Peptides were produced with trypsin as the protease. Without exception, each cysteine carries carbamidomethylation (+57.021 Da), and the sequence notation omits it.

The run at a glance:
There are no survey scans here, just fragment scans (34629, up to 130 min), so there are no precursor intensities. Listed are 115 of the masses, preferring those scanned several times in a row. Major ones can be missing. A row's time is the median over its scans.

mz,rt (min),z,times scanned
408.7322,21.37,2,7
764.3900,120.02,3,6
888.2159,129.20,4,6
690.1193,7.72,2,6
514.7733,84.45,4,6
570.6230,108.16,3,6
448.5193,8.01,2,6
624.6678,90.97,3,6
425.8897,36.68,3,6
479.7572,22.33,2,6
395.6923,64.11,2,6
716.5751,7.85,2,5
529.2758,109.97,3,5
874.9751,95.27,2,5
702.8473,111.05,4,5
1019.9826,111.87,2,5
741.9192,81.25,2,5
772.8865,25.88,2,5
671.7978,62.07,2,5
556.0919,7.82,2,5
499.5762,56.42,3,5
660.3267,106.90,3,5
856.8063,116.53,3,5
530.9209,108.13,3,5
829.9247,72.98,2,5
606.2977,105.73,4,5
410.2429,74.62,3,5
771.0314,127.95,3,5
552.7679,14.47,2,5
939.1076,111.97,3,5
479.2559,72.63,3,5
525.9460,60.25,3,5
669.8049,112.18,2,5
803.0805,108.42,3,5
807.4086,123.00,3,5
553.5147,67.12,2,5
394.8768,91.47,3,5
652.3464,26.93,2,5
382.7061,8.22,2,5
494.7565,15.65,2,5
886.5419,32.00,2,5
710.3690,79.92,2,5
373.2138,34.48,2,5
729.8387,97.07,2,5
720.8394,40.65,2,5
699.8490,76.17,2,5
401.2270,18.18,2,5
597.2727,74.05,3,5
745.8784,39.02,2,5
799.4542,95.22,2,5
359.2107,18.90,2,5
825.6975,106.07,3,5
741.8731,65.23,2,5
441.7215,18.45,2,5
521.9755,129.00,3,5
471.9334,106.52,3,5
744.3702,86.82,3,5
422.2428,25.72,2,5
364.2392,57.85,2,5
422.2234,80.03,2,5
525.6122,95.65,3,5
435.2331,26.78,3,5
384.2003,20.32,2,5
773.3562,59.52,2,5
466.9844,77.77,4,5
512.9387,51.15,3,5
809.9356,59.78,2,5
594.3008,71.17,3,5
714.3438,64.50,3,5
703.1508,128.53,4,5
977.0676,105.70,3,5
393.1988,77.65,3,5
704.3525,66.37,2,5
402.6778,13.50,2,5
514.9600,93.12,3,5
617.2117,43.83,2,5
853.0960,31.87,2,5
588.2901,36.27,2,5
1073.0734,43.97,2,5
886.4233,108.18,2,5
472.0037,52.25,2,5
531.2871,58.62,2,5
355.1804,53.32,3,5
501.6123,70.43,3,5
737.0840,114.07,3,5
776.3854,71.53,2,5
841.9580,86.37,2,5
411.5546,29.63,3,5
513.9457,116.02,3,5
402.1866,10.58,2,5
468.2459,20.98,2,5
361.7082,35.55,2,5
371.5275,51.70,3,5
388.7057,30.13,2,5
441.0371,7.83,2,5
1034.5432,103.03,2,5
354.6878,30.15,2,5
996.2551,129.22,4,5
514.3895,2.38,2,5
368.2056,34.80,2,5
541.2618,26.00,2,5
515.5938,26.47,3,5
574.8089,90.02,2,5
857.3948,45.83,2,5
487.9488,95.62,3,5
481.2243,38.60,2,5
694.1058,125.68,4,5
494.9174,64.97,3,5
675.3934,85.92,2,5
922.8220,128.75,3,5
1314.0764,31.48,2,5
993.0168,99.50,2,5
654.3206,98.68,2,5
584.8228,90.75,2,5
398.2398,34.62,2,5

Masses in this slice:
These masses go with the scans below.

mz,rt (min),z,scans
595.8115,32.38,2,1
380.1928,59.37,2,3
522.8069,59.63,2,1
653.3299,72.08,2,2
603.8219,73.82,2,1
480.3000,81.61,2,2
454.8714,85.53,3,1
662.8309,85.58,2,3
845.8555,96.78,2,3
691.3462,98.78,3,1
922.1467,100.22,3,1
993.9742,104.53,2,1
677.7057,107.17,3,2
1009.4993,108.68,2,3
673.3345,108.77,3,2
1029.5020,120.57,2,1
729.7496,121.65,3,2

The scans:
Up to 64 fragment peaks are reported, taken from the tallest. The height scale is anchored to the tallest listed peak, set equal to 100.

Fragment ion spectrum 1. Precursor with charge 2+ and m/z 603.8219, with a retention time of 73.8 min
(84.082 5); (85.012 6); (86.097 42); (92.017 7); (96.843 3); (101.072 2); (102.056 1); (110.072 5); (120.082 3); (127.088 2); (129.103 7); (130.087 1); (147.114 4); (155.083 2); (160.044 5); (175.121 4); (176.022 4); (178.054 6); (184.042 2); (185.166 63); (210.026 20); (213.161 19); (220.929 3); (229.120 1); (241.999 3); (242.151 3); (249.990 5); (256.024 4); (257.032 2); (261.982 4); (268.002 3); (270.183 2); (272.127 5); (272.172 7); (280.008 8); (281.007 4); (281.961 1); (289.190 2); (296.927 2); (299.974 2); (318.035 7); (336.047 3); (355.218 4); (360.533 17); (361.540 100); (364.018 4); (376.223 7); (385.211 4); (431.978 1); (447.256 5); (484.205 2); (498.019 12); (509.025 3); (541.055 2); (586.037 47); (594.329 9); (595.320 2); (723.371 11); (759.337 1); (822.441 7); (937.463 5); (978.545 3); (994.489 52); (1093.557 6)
Sequence: LVGDVEFASAAK (very strong, 99%)
Annotated peaks:
84.082 → immonium K-NH3
86.097 → immonium L/I
102.056 → immonium E
120.082 → immonium F
129.103 → y1-H2O
130.087 → y1-NH3
147.114 → y1
185.166 → a2
213.161 → b2
229.120 → int(VE)
270.183 → b3
272.127 → int(VGD)
289.190 → y3
376.223 → y4
385.211 → b4
447.256 → y5
594.329 → y6
723.371 → y7
822.441 → y8
937.463 → y9
994.489 → y10
1093.557 → y11

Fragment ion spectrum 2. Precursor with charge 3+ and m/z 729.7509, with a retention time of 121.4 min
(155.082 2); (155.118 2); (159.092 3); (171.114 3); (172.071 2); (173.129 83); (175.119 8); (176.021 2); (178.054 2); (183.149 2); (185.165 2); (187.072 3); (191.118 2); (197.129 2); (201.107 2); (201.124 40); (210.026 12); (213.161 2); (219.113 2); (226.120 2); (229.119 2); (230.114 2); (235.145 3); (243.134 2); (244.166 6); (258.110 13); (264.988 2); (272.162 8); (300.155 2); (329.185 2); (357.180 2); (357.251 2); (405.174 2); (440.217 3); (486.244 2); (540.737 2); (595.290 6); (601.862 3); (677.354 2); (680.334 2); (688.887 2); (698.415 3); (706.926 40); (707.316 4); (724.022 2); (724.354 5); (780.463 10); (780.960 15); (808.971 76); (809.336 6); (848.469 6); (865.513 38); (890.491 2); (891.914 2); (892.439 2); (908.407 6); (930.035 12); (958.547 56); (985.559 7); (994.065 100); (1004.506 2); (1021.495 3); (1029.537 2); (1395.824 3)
Sequence: TVAGELGFPLVVRPSYVLGGR (very strong, 99%)
Annotated peaks:
171.114 → int(VA)
173.129 → a2
175.119 → y1
185.165 → int(LV-CO)
187.072 → int(GE)
201.124 → b2
213.161 → int(LV)
243.134 → int(EL)
244.166 → a3
258.110 → int(AGE)
272.162 → b3
300.155 → int(GEL)
329.185 → b4
357.180 → int(VAGE)
440.217 → b5-H2O
601.862 → y11²⁺
698.415 → y13-NH3²⁺
706.926 → y13²⁺
780.463 → y14²⁺
780.960 → y14²⁺ iso1
808.971 → y15²⁺
848.469 → y8
865.513 → y16²⁺
930.035 → y17²⁺
958.547 → y18²⁺
985.559 → y19-NH3²⁺
994.065 → y19²⁺
1395.824 → y13-NH3

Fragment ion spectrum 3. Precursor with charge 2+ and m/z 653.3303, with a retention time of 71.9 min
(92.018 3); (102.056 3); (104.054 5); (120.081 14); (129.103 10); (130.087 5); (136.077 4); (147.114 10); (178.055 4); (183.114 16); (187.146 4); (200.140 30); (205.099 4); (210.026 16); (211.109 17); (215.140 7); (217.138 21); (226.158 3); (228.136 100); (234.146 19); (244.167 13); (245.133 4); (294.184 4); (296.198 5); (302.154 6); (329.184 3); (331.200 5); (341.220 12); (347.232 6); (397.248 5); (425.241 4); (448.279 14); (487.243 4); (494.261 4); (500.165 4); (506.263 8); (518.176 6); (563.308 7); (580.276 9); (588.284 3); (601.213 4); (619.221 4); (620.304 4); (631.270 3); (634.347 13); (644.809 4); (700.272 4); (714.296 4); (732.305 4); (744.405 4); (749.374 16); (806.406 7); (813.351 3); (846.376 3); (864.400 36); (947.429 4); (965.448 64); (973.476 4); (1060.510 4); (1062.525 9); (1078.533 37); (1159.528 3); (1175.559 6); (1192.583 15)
Sequence: INLTDDADTISK (very strong, 99%)
Annotated peaks:
129.103 → y1-H2O
130.087 → y1-NH3
147.114 → y1
187.146 → int(LT-CO)
200.140 → a2
211.109 → b2-NH3
215.140 → int(LT)
228.136 → b2
234.146 → y2
329.184 → int(NLT)
341.220 → b3
347.232 → y3
425.241 → b4-NH3
448.279 → y4
563.308 → y5
588.284 → y11-NH3²⁺
634.347 → y6
749.374 → y7
864.400 → y8
947.429 → y9-H2O
965.448 → y9
1078.533 → y10
1175.559 → y11-NH3
1192.583 → y11

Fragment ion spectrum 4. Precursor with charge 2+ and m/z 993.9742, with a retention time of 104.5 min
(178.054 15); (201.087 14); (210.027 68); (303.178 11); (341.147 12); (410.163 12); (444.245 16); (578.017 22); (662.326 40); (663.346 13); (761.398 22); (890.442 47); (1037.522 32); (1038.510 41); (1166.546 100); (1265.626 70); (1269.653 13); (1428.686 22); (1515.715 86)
Sequence: AETGISYVEFEVSNASQR (very strong, 99%)
Annotated peaks:
201.087 → b2
303.178 → y2
341.147 → b4-H2O
662.326 → y6
761.398 → y7
890.442 → y8
1037.522 → y9
1166.546 → y10
1265.626 → y11
1428.686 → y12
1515.715 → y13

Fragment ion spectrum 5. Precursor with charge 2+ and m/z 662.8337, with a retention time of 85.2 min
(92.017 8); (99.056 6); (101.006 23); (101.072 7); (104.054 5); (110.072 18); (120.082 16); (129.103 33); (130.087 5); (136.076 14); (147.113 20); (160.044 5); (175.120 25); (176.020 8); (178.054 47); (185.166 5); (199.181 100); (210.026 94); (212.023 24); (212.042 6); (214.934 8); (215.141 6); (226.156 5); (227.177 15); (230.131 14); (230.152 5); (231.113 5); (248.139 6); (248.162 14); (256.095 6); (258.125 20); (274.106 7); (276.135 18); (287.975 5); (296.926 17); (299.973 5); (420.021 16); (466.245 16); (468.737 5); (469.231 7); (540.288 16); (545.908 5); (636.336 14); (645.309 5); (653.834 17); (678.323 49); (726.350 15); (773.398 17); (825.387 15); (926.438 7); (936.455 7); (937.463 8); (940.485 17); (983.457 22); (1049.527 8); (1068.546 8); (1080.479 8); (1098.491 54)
Sequence: LIDGTFPDYQR (very strong, 99%)
Annotated peaks:
101.072 → immonium Q
120.082 → immonium F
136.076 → immonium Y
175.120 → y1
199.181 → a2
227.177 → b2
256.095 → int(DGT-H2O)
274.106 → int(DGT)
466.245 → y3
653.834 → precursor-H2O²⁺
678.323 → y5
825.387 → y6
926.438 → y7
983.457 → y8
1080.479 → y9-H2O
1098.491 → y9

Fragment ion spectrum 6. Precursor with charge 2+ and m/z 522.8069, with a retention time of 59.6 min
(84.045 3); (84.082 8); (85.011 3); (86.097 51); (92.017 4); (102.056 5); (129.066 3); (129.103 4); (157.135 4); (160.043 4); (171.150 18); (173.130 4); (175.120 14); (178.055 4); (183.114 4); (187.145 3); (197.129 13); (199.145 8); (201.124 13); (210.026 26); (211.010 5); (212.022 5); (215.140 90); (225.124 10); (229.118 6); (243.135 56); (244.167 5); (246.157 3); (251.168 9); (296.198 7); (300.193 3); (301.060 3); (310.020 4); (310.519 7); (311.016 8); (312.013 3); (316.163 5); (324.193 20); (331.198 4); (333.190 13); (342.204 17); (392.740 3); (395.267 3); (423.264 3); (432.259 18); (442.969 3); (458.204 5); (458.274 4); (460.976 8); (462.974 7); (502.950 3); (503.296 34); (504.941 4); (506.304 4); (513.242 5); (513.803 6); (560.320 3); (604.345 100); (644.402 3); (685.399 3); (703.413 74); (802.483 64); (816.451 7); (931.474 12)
Sequence: EIVVTAVSAR (very strong, 99%)
Annotated peaks:
84.045 → immonium E-H2O
86.097 → immonium L/I
102.056 → a1
171.150 → int(VV-CO)
173.130 → int(VT-CO)
175.120 → y1
183.114 → int(VT-H2O)
199.145 → int(VV)
201.124 → int(VT)
215.140 → a2
225.124 → b2-H2O
243.135 → b2
246.157 → y2
300.193 → int(VVT)
316.163 → y3-NH3
324.193 → b3-H2O
333.190 → y3
342.204 → b3
392.740 → y8-H2O²⁺
423.264 → b4-H2O
432.259 → y4
503.296 → y5
513.803 → precursor-H2O²⁺
604.345 → y6
685.399 → y7-H2O
703.413 → y7
802.483 → y8

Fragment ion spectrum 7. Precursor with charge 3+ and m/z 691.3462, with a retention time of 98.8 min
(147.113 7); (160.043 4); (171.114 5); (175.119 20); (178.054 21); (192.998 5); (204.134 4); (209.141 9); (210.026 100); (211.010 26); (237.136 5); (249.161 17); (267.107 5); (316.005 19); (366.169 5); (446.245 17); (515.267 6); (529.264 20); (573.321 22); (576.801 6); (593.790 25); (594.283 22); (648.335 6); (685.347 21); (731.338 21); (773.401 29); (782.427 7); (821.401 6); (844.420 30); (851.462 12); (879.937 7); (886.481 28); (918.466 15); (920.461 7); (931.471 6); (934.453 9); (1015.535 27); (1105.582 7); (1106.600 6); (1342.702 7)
Sequence: EGNAHLAQVHEIAEPMGIR (strong, 90%)
Annotated peaks:
175.119 → y1
529.264 → b10²⁺
573.321 → y5
576.801 → y10²⁺
593.790 → b11²⁺
648.335 → y18³⁺
685.347 → precursor-H2O³⁺
773.401 → y7
782.427 → y14²⁺
821.401 → b8
886.481 → y8
920.461 → b9
1015.535 → y9

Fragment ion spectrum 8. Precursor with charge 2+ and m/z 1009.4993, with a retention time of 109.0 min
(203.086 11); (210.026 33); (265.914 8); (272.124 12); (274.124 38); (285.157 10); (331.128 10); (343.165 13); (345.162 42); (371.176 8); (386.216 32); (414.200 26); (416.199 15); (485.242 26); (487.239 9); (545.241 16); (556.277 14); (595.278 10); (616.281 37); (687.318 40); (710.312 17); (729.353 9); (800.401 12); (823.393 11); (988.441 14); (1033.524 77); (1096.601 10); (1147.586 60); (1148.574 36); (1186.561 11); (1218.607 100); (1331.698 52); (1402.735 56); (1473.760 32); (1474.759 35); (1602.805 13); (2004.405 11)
Sequence: AMAAAEAAIANPLLDETSMK (very strong, 99%)
Annotated peaks:
203.086 → b2
272.124 → int(AAE)
274.124 → b3
343.165 → int(AAAE)
345.162 → b4
416.199 → b5
545.241 → b6
595.278 → y5
616.281 → b7
687.318 → b8
710.312 → y6
800.401 → b9
823.393 → y7
1033.524 → y9
1147.586 → y10
1218.607 → y11
1331.698 → y12
1402.735 → y13
1473.760 → y14
1474.759 → y14 iso1
1602.805 → y15

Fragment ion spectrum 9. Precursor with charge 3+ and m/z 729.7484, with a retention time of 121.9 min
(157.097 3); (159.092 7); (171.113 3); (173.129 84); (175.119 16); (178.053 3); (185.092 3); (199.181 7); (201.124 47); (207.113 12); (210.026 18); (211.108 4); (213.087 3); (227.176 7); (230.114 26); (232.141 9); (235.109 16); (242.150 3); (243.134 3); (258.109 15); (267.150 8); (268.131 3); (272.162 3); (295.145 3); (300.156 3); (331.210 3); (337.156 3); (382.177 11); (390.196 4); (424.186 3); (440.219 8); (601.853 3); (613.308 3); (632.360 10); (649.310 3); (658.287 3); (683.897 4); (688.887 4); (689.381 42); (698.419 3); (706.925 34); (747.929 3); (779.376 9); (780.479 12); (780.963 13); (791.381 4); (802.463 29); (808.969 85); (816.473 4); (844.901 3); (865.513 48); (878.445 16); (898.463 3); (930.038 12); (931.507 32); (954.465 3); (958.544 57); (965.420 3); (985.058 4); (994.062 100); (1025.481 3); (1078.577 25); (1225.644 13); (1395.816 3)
Same precursor as scan 2. Shared peaks include scan 2's y1, y11²⁺, y13²⁺, y15²⁺, y16²⁺, y17²⁺, y18²⁺ and y19²⁺.
Sequence: TVAGELGFPLVVRPSYVLGGR (strong, 90%)
Annotated peaks:
157.097 → int(PS-CO)
171.113 → int(VA)
173.129 → a2
175.119 → y1
185.092 → int(PS)
201.124 → b2
232.141 → y2
243.134 → int(EL)
258.109 → int(AGE)
272.162 → b3
300.156 → int(GEL)
440.219 → b5-H2O
601.853 → y11²⁺
706.925 → y13²⁺
808.969 → y15²⁺
865.513 → y16²⁺
930.038 → y17²⁺
958.544 → y18²⁺
985.058 → y19-H2O²⁺
994.062 → y19²⁺
1395.816 → y13-NH3

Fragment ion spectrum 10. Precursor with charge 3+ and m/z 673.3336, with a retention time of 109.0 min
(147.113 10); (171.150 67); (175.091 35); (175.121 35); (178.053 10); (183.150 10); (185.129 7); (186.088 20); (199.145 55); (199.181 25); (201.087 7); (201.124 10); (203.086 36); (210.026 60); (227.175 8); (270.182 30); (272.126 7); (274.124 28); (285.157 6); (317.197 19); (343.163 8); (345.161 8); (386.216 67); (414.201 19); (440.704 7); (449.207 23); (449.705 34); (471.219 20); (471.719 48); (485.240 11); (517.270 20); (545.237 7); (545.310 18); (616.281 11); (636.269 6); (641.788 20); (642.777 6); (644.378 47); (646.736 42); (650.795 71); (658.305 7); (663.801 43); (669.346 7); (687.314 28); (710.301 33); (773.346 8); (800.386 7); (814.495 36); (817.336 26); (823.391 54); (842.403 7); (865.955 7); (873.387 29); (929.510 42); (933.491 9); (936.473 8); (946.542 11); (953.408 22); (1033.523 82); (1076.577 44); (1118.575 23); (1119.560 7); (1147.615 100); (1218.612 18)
Same neutral mass as scan 8, in a different charge state and at about the same time. Recurring here: scan 8's b6, b7, b8, b9, y6, y7, y9 and y11.
Sequence: AMAAAEAAIANPLLDETSMK (very strong, 99%)
Annotated peaks:
147.113 → y1
175.091 → a2
203.086 → b2
272.126 → int(AAE)
274.124 → b3
343.163 → int(AAAE)
345.161 → b4
449.207 → y4-NH3
517.270 → y9²⁺
545.237 → b6
616.281 → b7
669.346 → int(PLLDET)
687.314 → b8
710.301 → y6
800.386 → b9
823.391 → y7
936.473 → y8
1033.523 → y9
1218.612 → y11

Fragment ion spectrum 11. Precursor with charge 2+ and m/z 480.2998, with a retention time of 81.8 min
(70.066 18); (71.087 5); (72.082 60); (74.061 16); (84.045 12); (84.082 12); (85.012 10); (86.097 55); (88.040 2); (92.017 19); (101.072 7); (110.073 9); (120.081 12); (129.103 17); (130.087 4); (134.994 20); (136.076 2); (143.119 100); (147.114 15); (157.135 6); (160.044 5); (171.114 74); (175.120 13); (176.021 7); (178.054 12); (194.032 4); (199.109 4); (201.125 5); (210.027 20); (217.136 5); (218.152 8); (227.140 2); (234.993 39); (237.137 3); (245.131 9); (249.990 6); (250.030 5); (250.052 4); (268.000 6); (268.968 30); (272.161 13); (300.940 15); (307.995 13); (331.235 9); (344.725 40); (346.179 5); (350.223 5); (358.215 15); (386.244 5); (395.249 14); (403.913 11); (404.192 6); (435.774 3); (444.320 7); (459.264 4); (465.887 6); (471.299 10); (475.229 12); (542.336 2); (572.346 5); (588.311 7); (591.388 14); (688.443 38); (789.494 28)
Sequence: AVTPFLLAK (very strong, 99%)
Annotated peaks:
70.066 → immonium P
72.082 → immonium V
74.061 → immonium T
84.082 → immonium K-NH3
86.097 → immonium L/I
120.081 → immonium F
129.103 → y1-H2O
130.087 → y1-NH3
143.119 → a2
147.114 → y1
171.114 → b2
199.109 → int(TP)
201.125 → y2-NH3
217.136 → int(PF-CO)
218.152 → y2
245.131 → int(PF)
272.161 → b3
331.235 → y3
344.725 → y6²⁺
346.179 → int(TPF)
358.215 → int(PFL)
386.244 → y7-H2O²⁺
395.249 → y7²⁺
435.774 → y8-H2O²⁺
444.320 → y4
459.264 → int(TPFL)
471.299 → precursor-H2O²⁺
542.336 → int(PFLLA)
591.388 → y5
688.443 → y6
789.494 → y7

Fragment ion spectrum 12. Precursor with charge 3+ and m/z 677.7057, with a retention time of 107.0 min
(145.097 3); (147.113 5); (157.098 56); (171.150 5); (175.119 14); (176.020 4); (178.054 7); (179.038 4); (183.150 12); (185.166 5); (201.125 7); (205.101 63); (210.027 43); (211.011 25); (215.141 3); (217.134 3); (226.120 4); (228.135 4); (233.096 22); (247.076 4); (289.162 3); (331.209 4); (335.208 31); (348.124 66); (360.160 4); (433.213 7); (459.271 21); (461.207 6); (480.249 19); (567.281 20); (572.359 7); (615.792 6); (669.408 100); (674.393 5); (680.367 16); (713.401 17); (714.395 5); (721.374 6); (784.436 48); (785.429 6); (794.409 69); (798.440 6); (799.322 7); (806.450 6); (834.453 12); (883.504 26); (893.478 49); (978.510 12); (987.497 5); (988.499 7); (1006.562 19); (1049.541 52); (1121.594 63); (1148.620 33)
Sequence: GGEVGAHILSGAVVDPIGINR (very strong, 99%)
Annotated peaks:
175.119 → y1
228.135 → int(VGA)
289.162 → y2
335.208 → y6²⁺
459.271 → y4
572.359 → y5
669.408 → y6
721.374 → b8
784.436 → y7
834.453 → b9
883.504 → y8
978.510 → b11
1049.541 → b12
1148.620 → b13

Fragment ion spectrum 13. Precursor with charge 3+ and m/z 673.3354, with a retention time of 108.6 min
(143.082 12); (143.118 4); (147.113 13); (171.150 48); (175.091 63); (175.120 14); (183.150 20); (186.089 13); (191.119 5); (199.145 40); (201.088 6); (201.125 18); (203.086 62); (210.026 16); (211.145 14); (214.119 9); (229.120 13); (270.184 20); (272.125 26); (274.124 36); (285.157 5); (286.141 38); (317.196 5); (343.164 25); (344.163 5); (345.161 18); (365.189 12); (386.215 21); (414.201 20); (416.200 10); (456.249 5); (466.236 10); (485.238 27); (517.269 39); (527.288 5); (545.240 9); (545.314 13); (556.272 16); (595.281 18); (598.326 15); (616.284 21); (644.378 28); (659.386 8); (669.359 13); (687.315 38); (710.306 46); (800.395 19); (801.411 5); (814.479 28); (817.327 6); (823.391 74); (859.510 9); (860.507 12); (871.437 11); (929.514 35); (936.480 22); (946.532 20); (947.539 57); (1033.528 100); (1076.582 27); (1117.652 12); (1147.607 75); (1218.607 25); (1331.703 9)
Same neutral mass as scan 8, in a different charge state and at about the same time. Recurring here: that scan's b8, b9, y5, y6, y7, y9, y11 and y12.
Sequence: AMAAAEAAIANPLLDETSMK (very strong, 99%)
Annotated peaks:
143.082 → int(AA)
147.113 → y1
175.091 → a2
183.150 → int(PL-CO)
186.089 → int(AN)
201.088 → int(AE)
201.125 → int(LD-CO)
203.086 → b2
211.145 → int(PL)
214.119 → int(AAA)
229.120 → int(LD)
272.125 → int(AAE)
274.124 → b3
343.164 → int(AAAE)
345.161 → b4
365.189 → y3
416.200 → b5
466.236 → y4
517.269 → y9²⁺
545.240 → b6
595.281 → y5
616.284 → b7
687.315 → b8
710.306 → y6
800.395 → b9
823.391 → y7
871.437 → b10
936.480 → y8
1033.528 → y9
1218.607 → y11
1331.703 → y12

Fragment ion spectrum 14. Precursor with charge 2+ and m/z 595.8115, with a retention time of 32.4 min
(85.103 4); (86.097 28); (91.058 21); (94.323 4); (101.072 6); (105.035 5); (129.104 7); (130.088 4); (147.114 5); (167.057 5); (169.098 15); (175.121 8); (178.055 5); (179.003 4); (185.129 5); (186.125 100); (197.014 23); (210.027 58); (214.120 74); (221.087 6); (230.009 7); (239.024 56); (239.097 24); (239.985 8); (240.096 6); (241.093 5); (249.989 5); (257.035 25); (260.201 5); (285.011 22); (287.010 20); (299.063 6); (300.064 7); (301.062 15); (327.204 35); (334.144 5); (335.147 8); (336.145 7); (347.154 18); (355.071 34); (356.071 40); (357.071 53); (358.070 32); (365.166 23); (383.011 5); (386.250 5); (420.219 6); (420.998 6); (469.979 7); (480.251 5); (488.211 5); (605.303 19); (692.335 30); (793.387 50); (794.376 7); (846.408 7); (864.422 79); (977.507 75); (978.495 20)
Sequence: NVLATSGQSTGR (very strong, 99%)
Annotated peaks:
86.097 → immonium L/I
101.072 → immonium Q
175.121 → y1
185.129 → int(LA)
186.125 → a2
214.120 → b2
327.204 → b3
420.219 → y4
480.251 → y10-H2O²⁺
605.303 → y6
692.335 → y7
793.387 → y8
846.408 → y9-H2O
864.422 → y9
977.507 → y10

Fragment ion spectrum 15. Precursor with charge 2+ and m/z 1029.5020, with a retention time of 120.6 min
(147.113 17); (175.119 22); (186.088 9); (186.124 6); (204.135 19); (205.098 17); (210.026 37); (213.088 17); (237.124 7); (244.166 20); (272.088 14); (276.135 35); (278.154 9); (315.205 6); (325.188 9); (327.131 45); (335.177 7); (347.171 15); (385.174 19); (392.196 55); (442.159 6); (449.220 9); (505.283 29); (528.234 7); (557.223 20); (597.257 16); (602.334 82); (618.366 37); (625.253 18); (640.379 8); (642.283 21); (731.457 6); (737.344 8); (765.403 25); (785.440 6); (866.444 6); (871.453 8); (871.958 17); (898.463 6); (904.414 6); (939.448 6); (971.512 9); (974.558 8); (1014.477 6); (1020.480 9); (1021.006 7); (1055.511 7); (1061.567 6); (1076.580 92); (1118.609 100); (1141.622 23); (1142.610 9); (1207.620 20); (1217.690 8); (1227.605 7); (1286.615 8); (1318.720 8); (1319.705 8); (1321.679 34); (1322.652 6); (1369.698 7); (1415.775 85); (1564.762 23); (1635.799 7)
Sequence: FGAFAGWNMPLTYPAGVMK (very strong, 99%)
Annotated peaks:
147.113 → y1
205.098 → b2
276.135 → b3
278.154 → y2
325.188 → int(PAGV)
347.171 → int(GAFA)
505.283 → y5
602.334 → y6
737.344 → b7
765.403 → y7
866.444 → y8
1020.480 → precursor-H2O²⁺
1021.006 → precursor-NH3²⁺
1076.580 → y10
1207.620 → y11
1321.679 → y12
1564.762 → y14
1635.799 → y15

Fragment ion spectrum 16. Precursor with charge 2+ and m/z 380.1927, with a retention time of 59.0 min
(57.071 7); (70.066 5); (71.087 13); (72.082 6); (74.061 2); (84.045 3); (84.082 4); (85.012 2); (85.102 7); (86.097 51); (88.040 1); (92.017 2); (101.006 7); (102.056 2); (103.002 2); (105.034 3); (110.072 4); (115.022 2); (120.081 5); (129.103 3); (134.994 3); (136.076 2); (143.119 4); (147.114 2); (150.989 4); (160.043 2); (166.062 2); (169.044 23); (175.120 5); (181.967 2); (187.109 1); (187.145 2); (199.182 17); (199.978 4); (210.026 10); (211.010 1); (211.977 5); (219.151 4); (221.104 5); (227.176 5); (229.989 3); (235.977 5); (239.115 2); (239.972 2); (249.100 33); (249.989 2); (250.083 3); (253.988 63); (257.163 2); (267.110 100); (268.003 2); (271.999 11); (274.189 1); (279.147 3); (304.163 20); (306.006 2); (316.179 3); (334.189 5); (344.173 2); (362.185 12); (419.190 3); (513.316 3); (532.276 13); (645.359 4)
Sequence: unidentified

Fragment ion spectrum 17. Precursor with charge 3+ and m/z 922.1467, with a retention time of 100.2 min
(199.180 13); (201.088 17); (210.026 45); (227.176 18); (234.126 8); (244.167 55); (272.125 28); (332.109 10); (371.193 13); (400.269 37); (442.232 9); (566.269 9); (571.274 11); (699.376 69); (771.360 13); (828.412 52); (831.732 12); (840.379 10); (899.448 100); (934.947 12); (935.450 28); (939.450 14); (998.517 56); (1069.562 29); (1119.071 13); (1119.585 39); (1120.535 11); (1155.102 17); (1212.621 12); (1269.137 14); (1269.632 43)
Sequence: unidentified

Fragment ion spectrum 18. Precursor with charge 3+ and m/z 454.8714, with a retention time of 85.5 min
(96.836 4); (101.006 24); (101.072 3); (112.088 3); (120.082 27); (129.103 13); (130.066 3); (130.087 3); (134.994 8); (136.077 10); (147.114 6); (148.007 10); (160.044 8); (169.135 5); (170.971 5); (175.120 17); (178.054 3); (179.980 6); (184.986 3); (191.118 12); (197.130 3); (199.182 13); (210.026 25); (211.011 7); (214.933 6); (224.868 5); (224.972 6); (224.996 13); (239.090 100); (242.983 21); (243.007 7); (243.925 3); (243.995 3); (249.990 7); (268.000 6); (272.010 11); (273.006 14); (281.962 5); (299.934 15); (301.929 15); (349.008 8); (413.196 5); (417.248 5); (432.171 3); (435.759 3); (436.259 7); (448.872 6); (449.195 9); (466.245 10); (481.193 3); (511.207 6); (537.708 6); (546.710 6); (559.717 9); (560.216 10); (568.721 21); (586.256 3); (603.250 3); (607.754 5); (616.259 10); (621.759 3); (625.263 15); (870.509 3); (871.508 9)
Sequence: LIDGTFPDYQR with a calcium ion in place of two protons (+37.947 Da); the site is not settled (strong, 90%)
Annotated peaks:
101.072 → immonium Q
112.088 → immonium R-NH3
120.082 → immonium F
136.077 → immonium Y
175.120 → y1
199.182 → a2
432.171 → y6²⁺
448.872 → precursor-H2O³⁺
449.195 → precursor-NH3³⁺
466.245 → y3
511.207 → y8²⁺
559.717 → y9-H2O²⁺
560.216 → y9-NH3²⁺
568.721 → y9²⁺
616.259 → y10-H2O²⁺
625.263 → y10²⁺

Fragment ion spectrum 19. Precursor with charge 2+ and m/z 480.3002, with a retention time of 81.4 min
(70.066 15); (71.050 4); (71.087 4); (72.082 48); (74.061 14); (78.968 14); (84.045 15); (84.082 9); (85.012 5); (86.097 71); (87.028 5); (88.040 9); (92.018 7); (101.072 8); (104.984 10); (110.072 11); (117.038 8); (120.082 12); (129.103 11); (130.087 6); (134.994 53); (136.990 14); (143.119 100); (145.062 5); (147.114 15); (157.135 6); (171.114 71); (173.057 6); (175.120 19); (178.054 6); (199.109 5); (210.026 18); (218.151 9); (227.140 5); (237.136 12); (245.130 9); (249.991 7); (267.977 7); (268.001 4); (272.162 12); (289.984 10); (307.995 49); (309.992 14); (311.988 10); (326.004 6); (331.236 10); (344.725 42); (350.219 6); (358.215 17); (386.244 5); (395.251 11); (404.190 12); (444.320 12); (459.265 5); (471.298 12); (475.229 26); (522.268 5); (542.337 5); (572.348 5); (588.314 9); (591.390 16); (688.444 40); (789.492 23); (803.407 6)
The same precursor as scan 11 and at about the same time. The peaks in common include that scan's y2, y3, y4, y5, y6, y6²⁺, y7 and y7²⁺.
Sequence: AVTPFLLAK (very strong, 99%)
Annotated peaks:
70.066 → immonium P
72.082 → immonium V
74.061 → immonium T
84.082 → immonium K-NH3
86.097 → immonium L/I
120.082 → immonium F
129.103 → y1-H2O
130.087 → y1-NH3
143.119 → a2
147.114 → y1
171.114 → b2
199.109 → int(TP)
218.151 → y2
245.130 → int(PF)
272.162 → b3
331.236 → y3
344.725 → y6²⁺
358.215 → int(PFL)
386.244 → y7-H2O²⁺
395.251 → y7²⁺
444.320 → y4
459.265 → int(TPFL)
471.298 → precursor-H2O²⁺
542.337 → int(PFLLA)
591.390 → y5
688.444 → y6
789.492 → y7
Further peaks fit a co-eluting peptide: DGLVHISQLANDR (3+), giving b2 173.057, y1 175.120, y3 404.190, y4 475.229, b5 522.268, y5 588.314, y7 803.407

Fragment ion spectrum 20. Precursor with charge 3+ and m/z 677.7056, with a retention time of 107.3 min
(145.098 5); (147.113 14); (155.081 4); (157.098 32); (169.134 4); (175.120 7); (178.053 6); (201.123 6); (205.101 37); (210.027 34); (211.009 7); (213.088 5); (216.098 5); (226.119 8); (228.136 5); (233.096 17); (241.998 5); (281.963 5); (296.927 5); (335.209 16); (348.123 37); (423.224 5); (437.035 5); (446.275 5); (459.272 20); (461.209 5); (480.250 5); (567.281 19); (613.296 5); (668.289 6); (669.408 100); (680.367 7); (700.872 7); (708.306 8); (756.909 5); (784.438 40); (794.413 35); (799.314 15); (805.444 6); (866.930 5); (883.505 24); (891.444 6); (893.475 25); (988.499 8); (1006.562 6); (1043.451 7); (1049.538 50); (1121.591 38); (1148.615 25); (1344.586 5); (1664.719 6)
Same precursor as scan 12 and at about the same time. The peaks in common include scan 12's b12, b13, y1, y4, y6, y6²⁺, y7 and y8.
Sequence: GGEVGAHILSGAVVDPIGINR (strong, 90%)
Annotated peaks:
175.120 → y1
216.098 → a3
228.136 → int(VGA)
335.209 → y6²⁺
459.272 → y4
669.408 → y6
784.438 → y7
883.505 → y8
1049.538 → b12
1148.615 → b13

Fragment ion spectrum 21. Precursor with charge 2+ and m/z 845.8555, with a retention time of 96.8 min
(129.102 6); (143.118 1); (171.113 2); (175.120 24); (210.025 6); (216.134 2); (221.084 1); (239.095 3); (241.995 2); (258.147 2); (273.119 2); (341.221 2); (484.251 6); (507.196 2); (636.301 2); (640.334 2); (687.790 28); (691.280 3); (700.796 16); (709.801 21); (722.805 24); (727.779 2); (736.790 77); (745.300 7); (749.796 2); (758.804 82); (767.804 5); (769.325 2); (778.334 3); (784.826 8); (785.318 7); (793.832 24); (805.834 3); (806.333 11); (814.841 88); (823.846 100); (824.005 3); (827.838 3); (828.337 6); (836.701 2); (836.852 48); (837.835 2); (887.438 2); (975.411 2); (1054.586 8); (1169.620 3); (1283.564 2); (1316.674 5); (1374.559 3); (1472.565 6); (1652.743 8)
Sequence: unidentified

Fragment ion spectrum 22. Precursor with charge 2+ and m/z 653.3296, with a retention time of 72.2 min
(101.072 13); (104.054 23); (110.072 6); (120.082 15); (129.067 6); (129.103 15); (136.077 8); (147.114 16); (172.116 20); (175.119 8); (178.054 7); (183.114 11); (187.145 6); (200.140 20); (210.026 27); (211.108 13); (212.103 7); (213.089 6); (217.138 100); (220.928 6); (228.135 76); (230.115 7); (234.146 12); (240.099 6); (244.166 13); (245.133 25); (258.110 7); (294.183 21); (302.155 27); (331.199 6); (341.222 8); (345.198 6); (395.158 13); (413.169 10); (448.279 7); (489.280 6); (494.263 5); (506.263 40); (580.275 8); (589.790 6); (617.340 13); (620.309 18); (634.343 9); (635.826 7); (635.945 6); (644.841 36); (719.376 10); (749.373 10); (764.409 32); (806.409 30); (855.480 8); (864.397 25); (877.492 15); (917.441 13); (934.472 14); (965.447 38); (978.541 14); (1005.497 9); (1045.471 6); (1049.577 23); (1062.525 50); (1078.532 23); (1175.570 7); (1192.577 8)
The same precursor as scan 3 and at about the same time. Shared peaks include that scan's y2, y4, y6, y7, y8, y9, y10 and y11.
Sequence: INLTDDADTISK (very strong, 99%)
Annotated peaks:
129.103 → y1-H2O
147.114 → y1
200.140 → a2
211.108 → b2-NH3
228.135 → b2
234.146 → y2
341.222 → b3
448.279 → y4
634.343 → y6
749.373 → y7
864.397 → y8
965.447 → y9
1078.532 → y10
1192.577 → y11
Further peaks fit a co-eluting peptide: QEATLFQSNLR (2+), giving y1 175.119, b2 258.110, y4 489.280, y5 617.340, y6 764.409, y7 877.492, y8 978.541, y9 1049.577

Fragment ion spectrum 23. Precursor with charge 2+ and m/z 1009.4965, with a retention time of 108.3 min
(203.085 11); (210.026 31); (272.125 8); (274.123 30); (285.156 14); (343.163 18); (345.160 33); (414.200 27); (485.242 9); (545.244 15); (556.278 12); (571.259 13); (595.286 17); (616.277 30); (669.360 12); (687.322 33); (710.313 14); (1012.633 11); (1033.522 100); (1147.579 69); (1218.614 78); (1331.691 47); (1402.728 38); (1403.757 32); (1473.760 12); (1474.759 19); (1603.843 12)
Same neutral mass as scan 10, at another charge. Recurring here: scan 10's b3, b4, b6, b7, b8, y6, y9 and y11.
Sequence: AMAAAEAAIANPLLDETSMK (very strong, 99%)
Annotated peaks:
203.085 → b2
272.125 → int(AAE)
274.123 → b3
343.163 → int(AAAE)
345.160 → b4
545.244 → b6
595.286 → y5
616.277 → b7
687.322 → b8
710.313 → y6
1033.522 → y9
1147.579 → y10
1218.614 → y11
1331.691 → y12
1402.728 → y13
1473.760 → y14
1474.759 → y14 iso1

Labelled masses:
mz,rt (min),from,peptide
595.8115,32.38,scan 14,NVLATSGQSTGR
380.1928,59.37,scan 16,not assigned
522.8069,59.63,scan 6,EIVVTAVSAR
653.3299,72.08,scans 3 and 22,INLTDDADTISK
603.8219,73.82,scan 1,LVGDVEFASAAK
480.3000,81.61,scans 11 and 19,AVTPFLLAK
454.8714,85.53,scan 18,"LIDGTFPDYQR and a calcium ion in place of two protons (+37.947 Da), position not fixed by the fragments"
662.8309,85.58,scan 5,LIDGTFPDYQR
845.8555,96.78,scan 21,not assigned
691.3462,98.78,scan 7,EGNAHLAQVHEIAEPMGIR
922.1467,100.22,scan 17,not assigned
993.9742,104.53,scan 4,AETGISYVEFEVSNASQR
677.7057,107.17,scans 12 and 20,GGEVGAHILSGAVVDPIGINR
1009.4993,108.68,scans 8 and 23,AMAAAEAAIANPLLDETSMK
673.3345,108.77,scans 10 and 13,AMAAAEAAIANPLLDETSMK
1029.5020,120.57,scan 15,FGAFAGWNMPLTYPAGVMK
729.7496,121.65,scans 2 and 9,TVAGELGFPLVVRPSYVLGGR